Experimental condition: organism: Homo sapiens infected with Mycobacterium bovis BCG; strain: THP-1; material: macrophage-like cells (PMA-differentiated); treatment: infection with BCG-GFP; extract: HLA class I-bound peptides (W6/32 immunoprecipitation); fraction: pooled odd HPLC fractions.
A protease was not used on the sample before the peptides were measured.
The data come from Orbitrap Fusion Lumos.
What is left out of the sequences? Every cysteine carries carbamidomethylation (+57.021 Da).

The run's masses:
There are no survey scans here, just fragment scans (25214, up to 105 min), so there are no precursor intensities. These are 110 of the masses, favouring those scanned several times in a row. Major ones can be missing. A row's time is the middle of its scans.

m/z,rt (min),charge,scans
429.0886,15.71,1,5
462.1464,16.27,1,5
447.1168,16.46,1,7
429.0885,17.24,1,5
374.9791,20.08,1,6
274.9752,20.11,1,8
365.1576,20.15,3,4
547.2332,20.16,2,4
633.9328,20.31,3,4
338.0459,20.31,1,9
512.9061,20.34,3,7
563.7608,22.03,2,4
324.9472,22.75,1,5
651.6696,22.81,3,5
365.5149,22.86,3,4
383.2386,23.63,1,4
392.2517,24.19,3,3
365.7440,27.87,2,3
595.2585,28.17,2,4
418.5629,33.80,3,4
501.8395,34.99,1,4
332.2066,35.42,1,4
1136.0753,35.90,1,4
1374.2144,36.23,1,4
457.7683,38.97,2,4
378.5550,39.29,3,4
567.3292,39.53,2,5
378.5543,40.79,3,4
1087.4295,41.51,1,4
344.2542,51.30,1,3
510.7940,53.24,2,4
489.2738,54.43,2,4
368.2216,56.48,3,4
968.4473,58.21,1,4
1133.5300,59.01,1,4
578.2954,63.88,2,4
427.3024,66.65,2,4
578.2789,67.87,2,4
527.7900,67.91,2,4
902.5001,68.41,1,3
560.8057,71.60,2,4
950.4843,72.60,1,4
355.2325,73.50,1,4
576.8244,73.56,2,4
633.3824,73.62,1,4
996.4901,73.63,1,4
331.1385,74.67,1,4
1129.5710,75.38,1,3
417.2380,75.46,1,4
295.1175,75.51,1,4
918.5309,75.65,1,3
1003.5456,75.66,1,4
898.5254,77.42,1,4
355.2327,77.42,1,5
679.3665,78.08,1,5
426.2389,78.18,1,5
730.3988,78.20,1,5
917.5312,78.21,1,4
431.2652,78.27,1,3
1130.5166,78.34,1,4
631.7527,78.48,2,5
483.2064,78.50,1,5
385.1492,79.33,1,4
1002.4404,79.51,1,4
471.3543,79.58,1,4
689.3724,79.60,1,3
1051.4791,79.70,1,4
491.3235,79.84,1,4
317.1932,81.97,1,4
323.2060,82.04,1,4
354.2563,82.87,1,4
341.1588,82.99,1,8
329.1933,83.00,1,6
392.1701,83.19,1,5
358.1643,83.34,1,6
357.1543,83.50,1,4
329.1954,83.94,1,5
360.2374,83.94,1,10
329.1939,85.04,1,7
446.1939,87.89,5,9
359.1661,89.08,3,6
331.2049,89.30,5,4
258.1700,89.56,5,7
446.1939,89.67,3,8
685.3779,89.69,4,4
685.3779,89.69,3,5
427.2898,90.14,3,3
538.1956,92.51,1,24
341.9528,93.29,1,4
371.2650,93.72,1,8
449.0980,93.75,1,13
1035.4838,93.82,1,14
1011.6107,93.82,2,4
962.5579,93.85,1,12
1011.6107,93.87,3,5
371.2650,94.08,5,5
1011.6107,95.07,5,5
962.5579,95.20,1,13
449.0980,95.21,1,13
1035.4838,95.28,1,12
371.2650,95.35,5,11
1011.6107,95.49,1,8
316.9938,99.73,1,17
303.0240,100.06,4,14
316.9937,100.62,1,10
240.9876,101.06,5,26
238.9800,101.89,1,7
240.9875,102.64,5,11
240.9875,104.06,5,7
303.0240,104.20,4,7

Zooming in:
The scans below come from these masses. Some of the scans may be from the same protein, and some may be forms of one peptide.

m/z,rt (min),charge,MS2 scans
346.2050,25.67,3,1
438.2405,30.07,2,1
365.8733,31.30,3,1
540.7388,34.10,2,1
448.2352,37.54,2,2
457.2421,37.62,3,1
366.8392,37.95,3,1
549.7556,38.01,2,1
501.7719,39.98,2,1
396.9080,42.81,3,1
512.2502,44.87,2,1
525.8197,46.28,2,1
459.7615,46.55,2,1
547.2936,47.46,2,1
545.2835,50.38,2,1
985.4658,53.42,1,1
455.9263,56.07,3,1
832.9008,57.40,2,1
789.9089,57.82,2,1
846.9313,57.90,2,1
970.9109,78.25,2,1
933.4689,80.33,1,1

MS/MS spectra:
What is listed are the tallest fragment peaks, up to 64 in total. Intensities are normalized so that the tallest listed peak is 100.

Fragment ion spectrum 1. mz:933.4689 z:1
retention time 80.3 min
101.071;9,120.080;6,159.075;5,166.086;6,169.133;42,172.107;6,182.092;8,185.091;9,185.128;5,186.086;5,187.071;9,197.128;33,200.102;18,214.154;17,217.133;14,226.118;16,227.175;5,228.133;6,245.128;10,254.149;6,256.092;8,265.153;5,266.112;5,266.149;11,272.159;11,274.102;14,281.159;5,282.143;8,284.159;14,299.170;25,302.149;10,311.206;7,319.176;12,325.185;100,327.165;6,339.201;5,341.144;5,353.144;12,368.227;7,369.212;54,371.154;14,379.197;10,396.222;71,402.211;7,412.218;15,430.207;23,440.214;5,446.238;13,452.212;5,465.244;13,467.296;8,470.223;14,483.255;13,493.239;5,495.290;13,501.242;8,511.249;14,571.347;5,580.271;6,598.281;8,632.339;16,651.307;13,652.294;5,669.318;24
Fragment matches:
166.09: y1 +F
265.15: y2 +V
187.07: b2 +DA
274.10: b3 +S
371.15: b4 +P
470.22: b5 +V
598.28: b6 +Q
669.32: b7 +A
446.24: y4-H2O
353.14: b4-H2O
452.21: b5-H2O
580.27: b6-H2O
651.31: b7-H2O
652.29: b7-NH3
159.08: a2
101.07: imm. Q
120.08: imm. F
Leading candidate: DASPVQAVF
How sure: confident, 99%

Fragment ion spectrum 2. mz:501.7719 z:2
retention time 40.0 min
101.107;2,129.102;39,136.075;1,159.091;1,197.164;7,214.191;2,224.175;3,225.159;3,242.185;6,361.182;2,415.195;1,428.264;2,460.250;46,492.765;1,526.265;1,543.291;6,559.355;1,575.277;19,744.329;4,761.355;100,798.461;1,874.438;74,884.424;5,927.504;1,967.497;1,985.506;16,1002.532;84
Fragment matches:
361.18: y3 +REG
460.25: y4 +V
575.28: y5 +D
761.36: y6 +W
874.44: y7 +L
242.19: b2 +KL
428.26: b3 +W
543.29: b4 +D
798.46: b6 +VR
927.50: b7 +E
744.33: y6-NH3
224.18: b2-H2O
225.16: b2-NH3
526.27: b4-NH3
101.11: a1
214.19: a2
492.77: p-H2O(2+)
1002.53: p
415.20: internal LWD
159.09: imm. W
Leading candidate: KLWDVREG
How sure: confident, 99%

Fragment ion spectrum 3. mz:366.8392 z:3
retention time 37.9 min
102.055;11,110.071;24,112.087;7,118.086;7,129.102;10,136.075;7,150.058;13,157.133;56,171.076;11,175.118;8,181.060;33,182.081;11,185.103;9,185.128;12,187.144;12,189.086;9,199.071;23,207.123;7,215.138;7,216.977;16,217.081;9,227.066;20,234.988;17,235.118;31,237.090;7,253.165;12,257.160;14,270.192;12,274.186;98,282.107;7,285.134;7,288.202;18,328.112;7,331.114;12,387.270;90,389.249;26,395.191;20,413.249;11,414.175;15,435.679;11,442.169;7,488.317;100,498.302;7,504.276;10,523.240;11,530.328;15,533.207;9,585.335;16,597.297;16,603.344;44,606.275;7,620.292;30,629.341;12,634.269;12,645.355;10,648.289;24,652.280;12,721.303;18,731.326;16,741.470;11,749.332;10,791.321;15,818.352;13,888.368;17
Fragment matches:
150.06: y1 +M
237.09: y2 +S
888.37: y7
435.68: y7-H2O(2+)
102.06: imm. E
110.07: imm. H
Leading candidate: IPHEFHTSM
How sure: fairly confident, 90%

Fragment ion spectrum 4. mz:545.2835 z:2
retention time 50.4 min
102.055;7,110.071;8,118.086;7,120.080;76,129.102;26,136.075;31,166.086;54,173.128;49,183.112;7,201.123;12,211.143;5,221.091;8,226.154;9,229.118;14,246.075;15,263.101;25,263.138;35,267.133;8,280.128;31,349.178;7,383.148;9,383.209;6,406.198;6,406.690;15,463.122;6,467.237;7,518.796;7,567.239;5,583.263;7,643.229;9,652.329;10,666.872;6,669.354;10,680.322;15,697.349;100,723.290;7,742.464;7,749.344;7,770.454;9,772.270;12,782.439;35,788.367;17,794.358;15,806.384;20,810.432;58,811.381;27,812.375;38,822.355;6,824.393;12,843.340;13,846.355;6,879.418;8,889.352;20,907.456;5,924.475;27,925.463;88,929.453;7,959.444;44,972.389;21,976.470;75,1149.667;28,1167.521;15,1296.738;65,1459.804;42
Fragment matches:
166.09: y1 +F
280.13: y2 +N
879.42: y7
976.47: y8 +P
211.14: b2 +IP
697.35: b6
349.18: b6(2+)
810.43: b7 +I
924.48: b8 +N
263.10: y2-NH3
959.44: y8-NH3
680.32: b6-NH3
907.46: b8-NH3
669.35: a6
782.44: a7
102.06: imm. E
120.08: imm. F
Leading candidate: IPKDENINF
How sure: confident, 99%

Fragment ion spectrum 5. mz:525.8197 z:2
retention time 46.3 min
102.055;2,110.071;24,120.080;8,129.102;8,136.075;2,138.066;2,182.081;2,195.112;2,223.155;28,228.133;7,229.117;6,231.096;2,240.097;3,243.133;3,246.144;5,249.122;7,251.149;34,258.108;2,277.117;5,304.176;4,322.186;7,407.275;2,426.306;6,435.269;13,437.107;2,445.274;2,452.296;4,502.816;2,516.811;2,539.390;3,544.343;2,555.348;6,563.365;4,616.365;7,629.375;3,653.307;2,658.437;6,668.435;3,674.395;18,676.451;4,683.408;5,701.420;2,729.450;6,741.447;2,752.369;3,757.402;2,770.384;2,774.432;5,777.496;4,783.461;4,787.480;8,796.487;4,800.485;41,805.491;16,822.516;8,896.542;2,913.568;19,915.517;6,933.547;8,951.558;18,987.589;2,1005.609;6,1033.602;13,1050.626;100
Fragment matches:
246.14: y2 +QV
616.37: y5 +KLE
729.45: y6 +I
800.49: y7 +A
913.57: y8 +L
251.15: b2 +HL
322.19: b3 +A
435.27: b4 +I
563.37: b5 +K
676.45: b6 +L
805.49: b7 +E
933.55: b8 +Q
228.13: y2-H2O
229.12: y2-NH3
783.46: y7-NH3
896.54: y8-NH3
304.18: b3-H2O
658.44: b6-H2O
787.48: b7-H2O
223.16: a2
407.28: a4
777.50: a7
516.81: p-H2O(2+)
1050.63: p
240.10: internal EQ-H2O
243.13: internal LE
258.11: internal EQ
426.31: internal LAIK
102.06: imm. E
110.07: imm. H
Leading candidate: HLAIKLEQV
How sure: confident, 99%

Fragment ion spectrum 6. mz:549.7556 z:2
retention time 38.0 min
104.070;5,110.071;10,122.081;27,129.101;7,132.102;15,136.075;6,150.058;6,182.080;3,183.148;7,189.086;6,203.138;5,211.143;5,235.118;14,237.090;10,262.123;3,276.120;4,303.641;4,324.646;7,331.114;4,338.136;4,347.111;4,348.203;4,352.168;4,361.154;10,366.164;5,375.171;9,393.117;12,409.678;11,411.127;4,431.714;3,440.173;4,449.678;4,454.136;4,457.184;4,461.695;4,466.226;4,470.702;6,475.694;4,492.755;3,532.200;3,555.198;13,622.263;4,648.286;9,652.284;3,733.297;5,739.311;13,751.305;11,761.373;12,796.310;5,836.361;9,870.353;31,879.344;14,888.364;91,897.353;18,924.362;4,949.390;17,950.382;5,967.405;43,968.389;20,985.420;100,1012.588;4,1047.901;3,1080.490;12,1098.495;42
The same neutral mass as scan 3, at another charge and at about the same time. Recurring here: that scan's y1, y2 and y7.
Fragment matches:
150.06: y1 +M
237.09: y2 +S
338.14: y3 +T
622.26: y5 +FH
751.31: y6 +E
888.36: y7 +H
985.42: y8 +P
211.14: b2 +IP
348.20: b3 +H
761.37: b6 +EFH
431.71: b7(2+) +T
457.18: y4-H2O
733.30: y6-H2O
870.35: y7-H2O
967.41: y8-H2O
466.23: b8-H2O(2+)
183.15: a2
1098.50: p
189.09: internal TS
235.12: internal PH
648.29: internal PHEFH
110.07: imm. H
Leading candidate: IPHEFHTSM
How sure: confident, 99%

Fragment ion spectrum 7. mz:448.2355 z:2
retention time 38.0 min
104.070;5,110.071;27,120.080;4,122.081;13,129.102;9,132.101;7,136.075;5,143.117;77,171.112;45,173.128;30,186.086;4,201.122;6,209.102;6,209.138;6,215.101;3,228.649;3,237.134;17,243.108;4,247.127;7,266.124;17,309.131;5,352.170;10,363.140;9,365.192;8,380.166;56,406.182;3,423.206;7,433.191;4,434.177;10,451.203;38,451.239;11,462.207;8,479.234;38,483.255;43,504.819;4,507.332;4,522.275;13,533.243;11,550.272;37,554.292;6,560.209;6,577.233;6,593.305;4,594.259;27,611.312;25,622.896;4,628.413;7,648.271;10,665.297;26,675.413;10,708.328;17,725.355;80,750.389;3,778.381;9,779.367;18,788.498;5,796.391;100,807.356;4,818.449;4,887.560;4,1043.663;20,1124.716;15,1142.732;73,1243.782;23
Fragment matches:
132.10: y1 +L
247.13: y2 +D
483.26: y4 +HV
554.29: y5 +A
611.31: y6 +G
725.36: y7 +N
796.39: y8 +A
171.11: b2 +VA
550.27: b6
593.31: y6-H2O
708.33: y7-NH3
778.38: y8-H2O
779.37: y8-NH3
533.24: b6-NH3
143.12: a2
522.28: a6
186.09: internal AN
209.10: internal AH
209.14: internal HV-CO
215.10: internal VD
237.13: internal HV
243.11: internal ANG
266.12: internal GAH
365.19: internal GAHV
380.17: internal NGAH
110.07: imm. H
Leading candidate: VANGAHVDL
How sure: confident, 99%

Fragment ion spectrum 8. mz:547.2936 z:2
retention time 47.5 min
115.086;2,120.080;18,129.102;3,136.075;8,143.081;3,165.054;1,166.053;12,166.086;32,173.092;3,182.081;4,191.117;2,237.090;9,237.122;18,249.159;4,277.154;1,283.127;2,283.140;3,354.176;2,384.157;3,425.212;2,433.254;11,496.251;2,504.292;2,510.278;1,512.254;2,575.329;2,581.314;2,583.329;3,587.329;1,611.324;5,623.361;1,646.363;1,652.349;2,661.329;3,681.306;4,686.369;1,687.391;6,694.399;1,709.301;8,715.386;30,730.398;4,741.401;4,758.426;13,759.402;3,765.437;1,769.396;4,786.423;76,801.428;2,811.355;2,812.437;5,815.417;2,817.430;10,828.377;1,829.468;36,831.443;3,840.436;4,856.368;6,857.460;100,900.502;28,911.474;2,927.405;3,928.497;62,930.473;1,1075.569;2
Fragment matches:
166.09: y1 +F
237.12: y2 +A
661.33: y7
817.43: y8 +R
277.15: b2 +YL
433.25: b3 +R
587.33: b5 +PG
715.39: b6 +Q
786.42: b7 +A
857.46: b8 +A
928.50: b9 +A
769.40: b7-NH3
840.44: b8-NH3
911.47: b9-NH3
249.16: a2
687.39: a6
758.43: a7
829.47: a8
900.50: a9
115.09: internal AA-CO
143.08: internal AA
283.14: internal PGQ
354.18: internal PGQA
425.21: internal PGQAA
496.25: internal PGQAAA
120.08: imm. F
136.08: imm. Y
Leading candidate: YLRPGQAAAF
How sure: confident, 99%

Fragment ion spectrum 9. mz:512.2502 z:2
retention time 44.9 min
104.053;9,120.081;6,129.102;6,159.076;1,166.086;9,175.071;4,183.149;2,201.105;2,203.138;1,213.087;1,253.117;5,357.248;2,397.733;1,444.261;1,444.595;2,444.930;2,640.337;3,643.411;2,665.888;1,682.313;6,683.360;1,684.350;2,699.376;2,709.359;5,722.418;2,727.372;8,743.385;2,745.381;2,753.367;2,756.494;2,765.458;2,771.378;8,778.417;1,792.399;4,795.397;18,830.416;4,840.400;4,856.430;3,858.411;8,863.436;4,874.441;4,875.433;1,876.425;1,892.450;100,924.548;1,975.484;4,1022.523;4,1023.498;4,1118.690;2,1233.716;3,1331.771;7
Fragment matches:
166.09: y1 +F
253.12: y2 +S
682.31: y6
795.40: y7 +L
892.45: y8 +P
684.35: b6
771.38: b7 +S
858.41: b8 +S
874.44: y8-H2O
753.37: b7-H2O
840.40: b8-H2O
201.11: a2
743.39: a7
830.42: a8
175.07: internal SS
640.34: internal PLREGS
104.05: imm. M
120.08: imm. F
Leading candidate: MPLREGSSF
How sure: confident, 99%

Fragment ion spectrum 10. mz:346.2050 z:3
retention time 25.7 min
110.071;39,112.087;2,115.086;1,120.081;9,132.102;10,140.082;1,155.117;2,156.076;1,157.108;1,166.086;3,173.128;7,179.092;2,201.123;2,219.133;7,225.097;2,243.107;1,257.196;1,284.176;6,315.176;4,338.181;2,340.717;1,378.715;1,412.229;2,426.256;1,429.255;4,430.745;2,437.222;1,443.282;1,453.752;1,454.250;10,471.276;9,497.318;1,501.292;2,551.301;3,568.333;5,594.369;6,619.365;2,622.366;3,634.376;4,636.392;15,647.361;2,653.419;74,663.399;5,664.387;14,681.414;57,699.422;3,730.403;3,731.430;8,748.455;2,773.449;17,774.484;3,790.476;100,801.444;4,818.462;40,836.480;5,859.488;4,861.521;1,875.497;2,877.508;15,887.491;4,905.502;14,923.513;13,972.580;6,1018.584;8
Fragment matches:
132.10: y1 +L
219.13: y2 +S
315.18: b3 +RSA
471.28: b4 +R
568.33: b5 +P
681.41: b6 +L
818.46: b7 +H
905.50: b8 +S
201.12: y2-H2O
338.18: y3-H2O
454.25: b4-NH3
551.30: b5-NH3
663.40: b6-H2O
664.39: b6-NH3
801.44: b7-NH3
887.49: b8-H2O
443.28: a4
653.42: a6
790.48: a7
877.51: a8
412.23: internal SARP
110.07: imm. H
112.09: imm. R-NH3
Leading candidate: RSARPLHSL
How sure: confident, 99%

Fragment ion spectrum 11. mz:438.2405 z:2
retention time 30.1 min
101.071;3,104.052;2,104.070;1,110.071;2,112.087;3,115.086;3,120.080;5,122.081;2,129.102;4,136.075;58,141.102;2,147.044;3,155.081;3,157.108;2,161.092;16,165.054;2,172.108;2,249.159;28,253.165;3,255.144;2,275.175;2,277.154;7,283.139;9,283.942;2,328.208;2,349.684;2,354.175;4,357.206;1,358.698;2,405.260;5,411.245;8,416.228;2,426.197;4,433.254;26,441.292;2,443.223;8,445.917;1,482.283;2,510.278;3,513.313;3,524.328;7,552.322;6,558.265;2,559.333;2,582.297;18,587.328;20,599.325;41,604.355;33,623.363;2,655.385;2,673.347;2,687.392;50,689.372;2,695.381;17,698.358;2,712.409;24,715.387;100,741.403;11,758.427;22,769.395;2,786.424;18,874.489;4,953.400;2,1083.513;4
Compared with scan 8, the neutral mass is about 218.11 Da lighter. Shared peaks include that scan's b2, b3, b5, b6 and b7. Moved by the same mass: scan 8's y7 to 443.22 (y5 here), y8 to 599.33 (y6 here).
Fragment matches:
161.09: y2 +AA
443.22: y5 +PGQ
599.33: y6 +R
712.41: y7 +L
277.15: b2 +YL
433.25: b3 +R
587.33: b5 +PG
715.39: b6 +Q
786.42: b7 +A
426.20: y5-NH3
582.30: y6-NH3
695.38: y7-NH3
416.23: b3-NH3
698.36: b6-NH3
349.68: b6-NH3(2+)
769.40: b7-NH3
249.16: a2
405.26: a3
559.33: a5
687.39: a6
758.43: a7
155.08: internal PG
283.14: internal PGQ
354.18: internal PGQA
101.07: imm. Q
112.09: imm. R-NH3
136.08: imm. Y
Leading candidate: YLRPGQAA
How sure: confident, 99%

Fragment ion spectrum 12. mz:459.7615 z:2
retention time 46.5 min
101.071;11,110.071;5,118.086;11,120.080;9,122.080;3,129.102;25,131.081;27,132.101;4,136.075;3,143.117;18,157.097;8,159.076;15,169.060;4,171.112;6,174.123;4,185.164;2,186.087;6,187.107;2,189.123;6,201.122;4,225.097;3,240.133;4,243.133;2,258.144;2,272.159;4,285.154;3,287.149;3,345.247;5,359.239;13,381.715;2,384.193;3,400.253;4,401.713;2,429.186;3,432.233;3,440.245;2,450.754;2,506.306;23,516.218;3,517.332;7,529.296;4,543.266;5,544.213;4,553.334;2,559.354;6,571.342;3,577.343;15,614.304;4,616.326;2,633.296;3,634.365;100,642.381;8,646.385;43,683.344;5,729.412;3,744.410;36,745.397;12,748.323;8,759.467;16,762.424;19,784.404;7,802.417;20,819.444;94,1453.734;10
Fragment matches:
132.10: y1 +L
359.24: y3 +RA
506.31: y4 +F
577.34: y5 +A
634.37: y6 +G
762.42: y7 +Q
381.72: y7(2+)
819.44: y8 +G
157.10: b2 +VG
285.15: b3 +Q
745.40: y7-NH3
802.42: y8-NH3
401.71: y8-NH3(2+)
129.10: a2
450.75: p-H2O(2+)
186.09: internal GQ
432.23: internal GAFR
101.07: imm. Q
120.08: imm. F
Leading candidate: VGQGAFRAL
How sure: confident, 99%

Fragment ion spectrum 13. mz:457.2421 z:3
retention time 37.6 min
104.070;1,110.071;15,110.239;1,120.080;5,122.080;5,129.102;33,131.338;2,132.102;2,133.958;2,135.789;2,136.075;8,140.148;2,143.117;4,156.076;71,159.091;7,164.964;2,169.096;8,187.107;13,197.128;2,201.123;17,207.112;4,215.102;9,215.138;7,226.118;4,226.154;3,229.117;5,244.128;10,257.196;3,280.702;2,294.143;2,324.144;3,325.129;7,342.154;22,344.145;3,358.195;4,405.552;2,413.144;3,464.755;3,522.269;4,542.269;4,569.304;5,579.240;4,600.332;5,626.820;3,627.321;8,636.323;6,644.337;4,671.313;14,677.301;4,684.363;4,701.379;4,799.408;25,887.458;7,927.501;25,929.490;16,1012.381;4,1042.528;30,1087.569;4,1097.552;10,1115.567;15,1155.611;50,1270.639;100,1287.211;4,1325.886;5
Fragment matches:
156.08: y1 +H
342.15: y2 +W
542.27: y4 +TV
671.31: y5 +E
799.41: y6 +K
927.50: y7 +K
1042.53: y8 +D
1155.61: y9 +L
1270.64: y10 +D
215.10: b2 +VD
929.49: b8
324.14: y2-H2O
569.30: y9-H2O(2+)
626.82: y10-H2O(2+)
187.11: a2
201.12: internal TV
229.12: internal DL
244.13: internal DK
257.20: internal KK
344.15: internal DLD
110.07: imm. H
159.09: imm. W
Leading candidate: VDLDKKETVWH
How sure: confident, 99%

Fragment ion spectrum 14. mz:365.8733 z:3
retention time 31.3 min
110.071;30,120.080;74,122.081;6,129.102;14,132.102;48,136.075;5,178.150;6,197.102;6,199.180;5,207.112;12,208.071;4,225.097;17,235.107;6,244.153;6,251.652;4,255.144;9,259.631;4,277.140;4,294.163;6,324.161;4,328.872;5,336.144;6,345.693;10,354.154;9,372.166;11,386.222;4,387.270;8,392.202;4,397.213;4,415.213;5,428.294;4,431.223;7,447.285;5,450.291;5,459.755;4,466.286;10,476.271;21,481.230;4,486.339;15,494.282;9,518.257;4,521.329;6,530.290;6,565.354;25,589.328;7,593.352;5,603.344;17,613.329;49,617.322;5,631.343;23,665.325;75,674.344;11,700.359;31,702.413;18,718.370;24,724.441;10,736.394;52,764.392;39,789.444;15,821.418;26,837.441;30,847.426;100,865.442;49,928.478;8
Fragment matches:
132.10: y1 +L
724.44: y6
235.11: b2 +FS
372.17: b3 +H
665.33: b5 +HR
764.39: b6 +V
865.44: b7 +T
354.15: b3-H2O
324.16: b5-H2O(2+)
847.43: b7-H2O
207.11: a2
736.39: a6
837.44: a7
197.10: internal SH-CO
225.10: internal SH
494.28: internal HRVT
530.29: internal HHRV
110.07: imm. H
120.08: imm. F
Leading candidate: FSHHRVTVL
How sure: fairly confident, 95%
Probable second peptide in the scan: KSGGTSLSFLV, 3+, precursor 365.87. Ions: b5 431.22, b6 518.26, b7 631.34, b8 718.37

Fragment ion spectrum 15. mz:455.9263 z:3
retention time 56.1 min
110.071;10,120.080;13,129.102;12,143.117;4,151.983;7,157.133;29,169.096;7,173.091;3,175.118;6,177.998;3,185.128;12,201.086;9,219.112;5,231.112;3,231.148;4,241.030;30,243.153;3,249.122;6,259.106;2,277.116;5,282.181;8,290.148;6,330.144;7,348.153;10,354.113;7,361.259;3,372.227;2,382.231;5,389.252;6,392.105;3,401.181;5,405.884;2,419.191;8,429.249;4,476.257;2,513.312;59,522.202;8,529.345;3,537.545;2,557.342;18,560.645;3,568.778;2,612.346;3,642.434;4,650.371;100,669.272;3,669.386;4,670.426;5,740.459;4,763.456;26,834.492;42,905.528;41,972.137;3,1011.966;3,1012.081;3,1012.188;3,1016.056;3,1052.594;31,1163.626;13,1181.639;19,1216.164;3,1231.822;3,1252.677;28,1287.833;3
Fragment matches:
175.12: y1 +R
513.31: y5
650.37: y6 +H
763.46: y7 +L
382.23: y7(2+)
834.49: y8 +A
905.53: y9 +A
1052.59: y10 +F
1181.64: y11 +E
1252.68: y12 +A
185.13: b2 +LA
1163.63: y11-H2O
157.13: a2
169.10: internal PA
173.09: internal AE-CO
201.09: internal AE
219.11: internal FA
249.12: internal EF-CO
259.11: internal EF-H2O
277.12: internal EF
282.18: internal PAL
290.15: internal FAA
330.14: internal AEF-H2O
348.15: internal AEF
419.19: internal AEFA
110.07: imm. H
120.08: imm. F
Leading candidate: LAEFAALHGPALR
How sure: confident, 99%

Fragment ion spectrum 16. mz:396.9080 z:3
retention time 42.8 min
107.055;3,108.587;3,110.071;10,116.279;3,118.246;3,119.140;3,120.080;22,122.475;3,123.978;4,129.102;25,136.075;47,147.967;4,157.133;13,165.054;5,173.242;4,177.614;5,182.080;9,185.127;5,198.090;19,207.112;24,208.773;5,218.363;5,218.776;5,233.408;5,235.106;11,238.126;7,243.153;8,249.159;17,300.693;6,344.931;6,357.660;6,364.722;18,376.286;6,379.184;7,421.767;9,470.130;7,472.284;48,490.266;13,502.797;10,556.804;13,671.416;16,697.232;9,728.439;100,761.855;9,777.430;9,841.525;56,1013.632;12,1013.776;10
Fragment matches:
472.28: y4
300.69: y5(2+) +K
671.42: y6 +A
728.44: y7 +G
364.72: y7(2+)
841.53: y8 +L
502.80: y9(2+) +Y
185.13: b2 +LA
157.13: a2
207.11: internal AY-CO
235.11: internal AY
136.08: imm. Y
Leading candidate: LAYLGAKPRSL
How sure: confident, 99%

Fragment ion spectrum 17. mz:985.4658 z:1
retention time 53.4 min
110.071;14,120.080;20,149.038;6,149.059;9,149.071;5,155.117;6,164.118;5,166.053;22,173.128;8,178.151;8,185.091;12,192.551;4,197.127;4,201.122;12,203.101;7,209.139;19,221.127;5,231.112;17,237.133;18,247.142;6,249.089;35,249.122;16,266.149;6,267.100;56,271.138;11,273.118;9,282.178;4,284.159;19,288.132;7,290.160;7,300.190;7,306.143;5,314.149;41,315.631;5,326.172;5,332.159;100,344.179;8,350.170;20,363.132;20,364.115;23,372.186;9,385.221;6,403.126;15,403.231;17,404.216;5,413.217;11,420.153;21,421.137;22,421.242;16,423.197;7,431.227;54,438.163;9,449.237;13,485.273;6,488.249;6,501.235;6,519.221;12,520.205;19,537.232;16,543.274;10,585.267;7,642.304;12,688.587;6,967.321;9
Fragment matches:
166.05: y1 +M[+15.9949]
267.10: y2 +T
438.16: y4 +GN
537.23: y5 +V
249.12: b2 +FT
350.17: b3 +T
449.24: b4 +V
203.10: y2-CH4SO
249.09: y2-H2O
363.13: y3-H2O
420.15: y4-H2O
421.14: y4-NH3
519.22: y5-H2O
520.21: y5-NH3
431.23: b4-H2O
221.13: a2
421.24: a4
271.14: internal VGN
273.12: internal GNT
282.18: internal TVV-H2O
300.19: internal TVV
372.19: internal VGNT
120.08: imm. F
Leading candidate: FTTVVGNTM[+15.9949]
How sure: confident, 99%

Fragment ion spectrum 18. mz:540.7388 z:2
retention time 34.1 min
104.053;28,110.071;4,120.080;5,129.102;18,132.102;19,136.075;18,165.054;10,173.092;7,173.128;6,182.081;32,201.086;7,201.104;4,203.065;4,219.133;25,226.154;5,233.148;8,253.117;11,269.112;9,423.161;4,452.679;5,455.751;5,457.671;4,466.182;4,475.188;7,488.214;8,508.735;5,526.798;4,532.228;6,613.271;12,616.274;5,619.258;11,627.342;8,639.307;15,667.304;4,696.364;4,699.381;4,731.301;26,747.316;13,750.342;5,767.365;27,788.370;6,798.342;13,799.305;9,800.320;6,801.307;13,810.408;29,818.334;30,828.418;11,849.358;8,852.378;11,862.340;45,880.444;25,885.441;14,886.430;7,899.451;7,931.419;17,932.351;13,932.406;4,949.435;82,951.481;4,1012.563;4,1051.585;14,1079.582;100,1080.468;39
Fragment matches:
132.10: y1 +L
219.13: y2 +S
852.38: y7
949.44: y8 +P
619.26: b5
747.32: b6 +Q
862.34: b7 +D
475.19: b8(2+) +S
931.42: y8-H2O
932.41: y8-NH3
798.34: b7-CH4SO
423.16: b7-NH3(2+)
932.35: b8-NH3
466.18: b8-H2O(2+)
201.10: a2
508.74: p-CH4SO(2+)
532.23: p-NH3(2+)
1080.47: p
488.21: internal PKM[+15.9949]D
616.27: internal PKM[+15.9949]DQ
731.30: internal PKM[+15.9949]DQD
104.05: imm. M
Leading candidate: MPKM[+15.9949]DQDSL
How sure: confident, 99%
Probable second peptide in the scan: EAIQRTEAY, 2+, precursor 540.77. Ions: y1 182.08, b2 201.09, y2 253.12, y5 639.31, b6 699.38, y6 767.37, b7 828.42, b8 899.45, y8 951.48

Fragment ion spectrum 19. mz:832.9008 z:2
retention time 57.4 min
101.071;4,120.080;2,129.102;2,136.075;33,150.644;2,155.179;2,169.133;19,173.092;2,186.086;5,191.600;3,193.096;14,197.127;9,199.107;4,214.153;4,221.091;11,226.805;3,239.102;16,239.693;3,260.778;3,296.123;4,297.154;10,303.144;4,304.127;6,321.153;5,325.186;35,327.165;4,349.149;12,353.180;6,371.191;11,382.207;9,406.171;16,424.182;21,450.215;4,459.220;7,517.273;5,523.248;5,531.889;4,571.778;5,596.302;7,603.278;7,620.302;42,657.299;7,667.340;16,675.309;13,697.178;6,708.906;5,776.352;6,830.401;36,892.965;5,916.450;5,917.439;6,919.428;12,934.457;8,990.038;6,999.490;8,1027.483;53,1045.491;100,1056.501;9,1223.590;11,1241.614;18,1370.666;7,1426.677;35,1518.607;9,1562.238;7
Fragment matches:
239.10: y2 +YG
296.12: y3 +G
424.18: y4 +Q
523.25: y5 +V
620.30: y6 +P
199.11: b2 +TP
371.19: b4 +TA
596.30: b6 +PQ
667.34: b7 +A
830.40: b8 +Y
917.44: b9 +S
1045.49: b10 +Q
1241.61: b12 +PV
221.09: y2-H2O
406.17: y4-H2O
603.28: y6-NH3
353.18: b4-H2O
1027.48: b10-H2O
1223.59: b12-H2O
169.13: internal PV-CO
173.09: internal TA
186.09: internal QG
197.13: internal PV
297.15: internal APQ
325.19: internal QPV
349.15: internal QGY
382.21: internal PVQG
675.31: internal PQAYSQ
101.07: imm. Q
136.08: imm. Y
Leading candidate: TPTAPQAYSQPVQGYG
How sure: confident, 98%

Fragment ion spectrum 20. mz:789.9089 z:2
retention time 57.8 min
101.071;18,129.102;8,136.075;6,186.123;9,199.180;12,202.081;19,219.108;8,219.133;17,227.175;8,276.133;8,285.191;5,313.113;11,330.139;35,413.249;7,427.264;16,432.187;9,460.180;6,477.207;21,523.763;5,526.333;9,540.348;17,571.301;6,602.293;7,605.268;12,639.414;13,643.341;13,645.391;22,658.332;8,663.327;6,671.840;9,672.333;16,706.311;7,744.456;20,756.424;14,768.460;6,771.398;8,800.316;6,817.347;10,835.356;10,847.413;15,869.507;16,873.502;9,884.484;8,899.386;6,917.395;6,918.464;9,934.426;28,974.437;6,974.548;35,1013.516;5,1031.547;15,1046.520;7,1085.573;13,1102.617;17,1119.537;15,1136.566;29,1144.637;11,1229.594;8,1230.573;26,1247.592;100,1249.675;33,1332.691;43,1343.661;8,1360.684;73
Fragment matches:
219.13: y2 +IS
645.39: y6
744.46: y7 +V
873.50: y8 +E
974.55: y9 +T
1102.62: y10 +Q
1249.68: y11 +F
202.08: b2 +SN
330.14: b3 +Q
477.21: b4 +F
605.27: b5 +Q
706.31: b6 +T
835.36: b7 +E
934.43: b8 +V
1119.54: b10 +GK
1247.59: b11 +Q
1360.68: b12 +L
1085.57: y10-NH3
313.11: b3-NH3
460.18: b4-NH3
817.35: b7-H2O
917.40: b8-NH3
1229.59: b11-H2O
1230.57: b11-NH3
1343.66: b12-NH3
671.84: b12-H2O(2+)
672.33: b12-NH3(2+)
1332.69: a12
186.12: internal GK
199.18: internal LI-CO
227.18: internal LI
276.13: internal QF
285.19: internal VGK
413.25: internal VGKQ
427.26: internal GKQL
101.07: imm. Q
Leading candidate: SNQFQTEVGKQLIS
How sure: confident, 99%

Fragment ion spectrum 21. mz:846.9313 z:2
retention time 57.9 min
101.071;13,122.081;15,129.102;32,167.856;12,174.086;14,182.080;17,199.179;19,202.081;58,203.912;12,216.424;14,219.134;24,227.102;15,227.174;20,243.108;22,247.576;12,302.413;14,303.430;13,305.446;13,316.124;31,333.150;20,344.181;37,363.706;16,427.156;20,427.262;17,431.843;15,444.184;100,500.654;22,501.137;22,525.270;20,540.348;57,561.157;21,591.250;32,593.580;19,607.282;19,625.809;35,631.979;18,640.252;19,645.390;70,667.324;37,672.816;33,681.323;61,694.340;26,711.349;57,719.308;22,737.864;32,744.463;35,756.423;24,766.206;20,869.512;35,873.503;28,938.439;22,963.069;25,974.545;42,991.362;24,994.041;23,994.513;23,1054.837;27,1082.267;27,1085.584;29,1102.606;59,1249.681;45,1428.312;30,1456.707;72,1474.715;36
Compared with scan 20, the neutral mass is about 114.04 Da heavier. Shared peaks include that scan's y2, y6, y7, y8, y9, y10 and y11. Moved by the same mass: that scan's b2 to 316.12 (b3 here), b3 to 444.18 (b4 here), b4 to 591.25 (b5 here), b5 to 719.31 (b6 here), b12 to 1474.72 (b13 here).
Fragment matches:
219.13: y2 +IS
645.39: y6
744.46: y7 +V
873.50: y8 +E
974.55: y9 +T
1102.61: y10 +Q
1249.68: y11 +F
202.08: b2 +NS
316.12: b3 +N
444.18: b4 +Q
591.25: b5 +F
719.31: b6 +Q
681.32: b12(2+)
1474.72: b13 +L
737.86: b13(2+)
1085.58: y10-NH3
427.16: b4-NH3
672.82: b12-NH3(2+)
1456.71: b13-H2O
174.09: a2
199.18: internal LI-CO
227.17: internal LI
243.11: internal NQ
427.26: internal GKQL
101.07: imm. Q
Leading candidate: NSNQFQTEVGKQLIS
How sure: confident, 99%

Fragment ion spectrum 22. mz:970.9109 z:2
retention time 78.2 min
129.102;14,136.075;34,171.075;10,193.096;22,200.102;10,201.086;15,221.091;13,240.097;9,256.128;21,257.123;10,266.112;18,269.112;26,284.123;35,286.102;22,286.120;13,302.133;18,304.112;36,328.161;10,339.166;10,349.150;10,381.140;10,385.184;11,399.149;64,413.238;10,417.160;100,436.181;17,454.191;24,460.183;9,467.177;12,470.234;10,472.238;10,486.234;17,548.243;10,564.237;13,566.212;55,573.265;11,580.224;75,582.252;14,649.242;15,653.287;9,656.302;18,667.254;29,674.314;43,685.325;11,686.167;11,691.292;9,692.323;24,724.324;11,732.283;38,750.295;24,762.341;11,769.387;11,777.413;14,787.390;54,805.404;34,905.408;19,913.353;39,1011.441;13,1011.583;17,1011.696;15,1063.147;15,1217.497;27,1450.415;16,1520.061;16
Fragment matches:
269.11: y2 +YS
454.19: y4 +QG
582.25: y5 +Q
653.29: y6 +A
724.32: y7 +A
201.09: b2 +[+42.0106]-AS
302.13: b3 +T
417.16: b4 +D
580.22: b5 +Y
667.25: b6 +S
1217.50: b11
436.18: y4-H2O
564.24: y5-H2O
905.41: y9-H2O
284.12: b3-H2O
399.15: b4-H2O
649.24: b6-H2O
750.30: b7-H2O
913.35: b8-H2O
193.10: internal GY-CO
200.10: internal QA
221.09: internal GY
257.12: internal QQ
286.10: internal STD-H2O
304.11: internal STD
328.16: internal AQQ
349.15: internal QGY
385.18: internal AQQG
467.18: internal STDY
136.08: imm. Y
Leading candidate: [+42.0106]-ASTDYSTYSQAAAQQGYS
How sure: confident, 99%

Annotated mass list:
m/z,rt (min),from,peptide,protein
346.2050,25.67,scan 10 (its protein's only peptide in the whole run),RSARPLHSL,CC2D1A (rests on one peptide)
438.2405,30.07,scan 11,YLRPGQAA,ITGB2
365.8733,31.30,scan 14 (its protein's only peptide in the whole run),FSHHRVTVL,AASDH (rests on one peptide)
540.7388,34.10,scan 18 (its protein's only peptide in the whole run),MPKM[+15.9949]DQDSL,FDFT1 (rests on one peptide)
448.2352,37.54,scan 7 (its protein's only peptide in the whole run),VANGAHVDL,ANKRD10 (rests on one peptide)
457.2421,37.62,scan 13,VDLDKKETVWH,HLA-DPA1
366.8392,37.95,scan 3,IPHEFHTSM,SYNM
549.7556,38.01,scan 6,IPHEFHTSM,SYNM
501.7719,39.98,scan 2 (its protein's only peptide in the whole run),KLWDVREG,GNB1 (or a close relative) (rests on one peptide)
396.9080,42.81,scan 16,LAYLGAKPRSL,RBM38
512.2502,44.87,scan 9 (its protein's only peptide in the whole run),MPLREGSSF,HES6 (rests on one peptide)
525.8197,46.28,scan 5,HLAIKLEQV,DCAF1
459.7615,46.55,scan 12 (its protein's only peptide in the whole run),VGQGAFRAL,GHDC (rests on one peptide)
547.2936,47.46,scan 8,YLRPGQAAAF,ITGB2
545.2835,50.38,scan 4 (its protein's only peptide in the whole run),IPKDENINF,SP100 (rests on one peptide)
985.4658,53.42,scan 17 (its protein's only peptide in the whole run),FTTVVGNTM[+15.9949],UPP1 (rests on one peptide)
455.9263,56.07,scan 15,LAEFAALHGPALR,TTLL12
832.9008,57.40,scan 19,TPTAPQAYSQPVQGYG,EWSR1
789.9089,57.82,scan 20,SNQFQTEVGKQLIS,ITGB2
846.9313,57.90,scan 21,NSNQFQTEVGKQLIS,ITGB2
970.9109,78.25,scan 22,[+42.0106]-ASTDYSTYSQAAAQQGYS,EWSR1
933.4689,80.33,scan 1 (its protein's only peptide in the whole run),DASPVQAVF,WDR54 (rests on one peptide)

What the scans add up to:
- Scans 8, 11, 20 and 21: 4 peptides of Integrin beta-2 (ITGB2, P05107, Homo sapiens). These scans cover residues 106-115 and 213-227 of its 769 residues.
- Scans 19 and 22: 2 peptides of RNA-binding protein EWS (EWSR1, Q01844, Homo sapiens). These scans cover residues 2-19 and 79-94 of its 656 residues.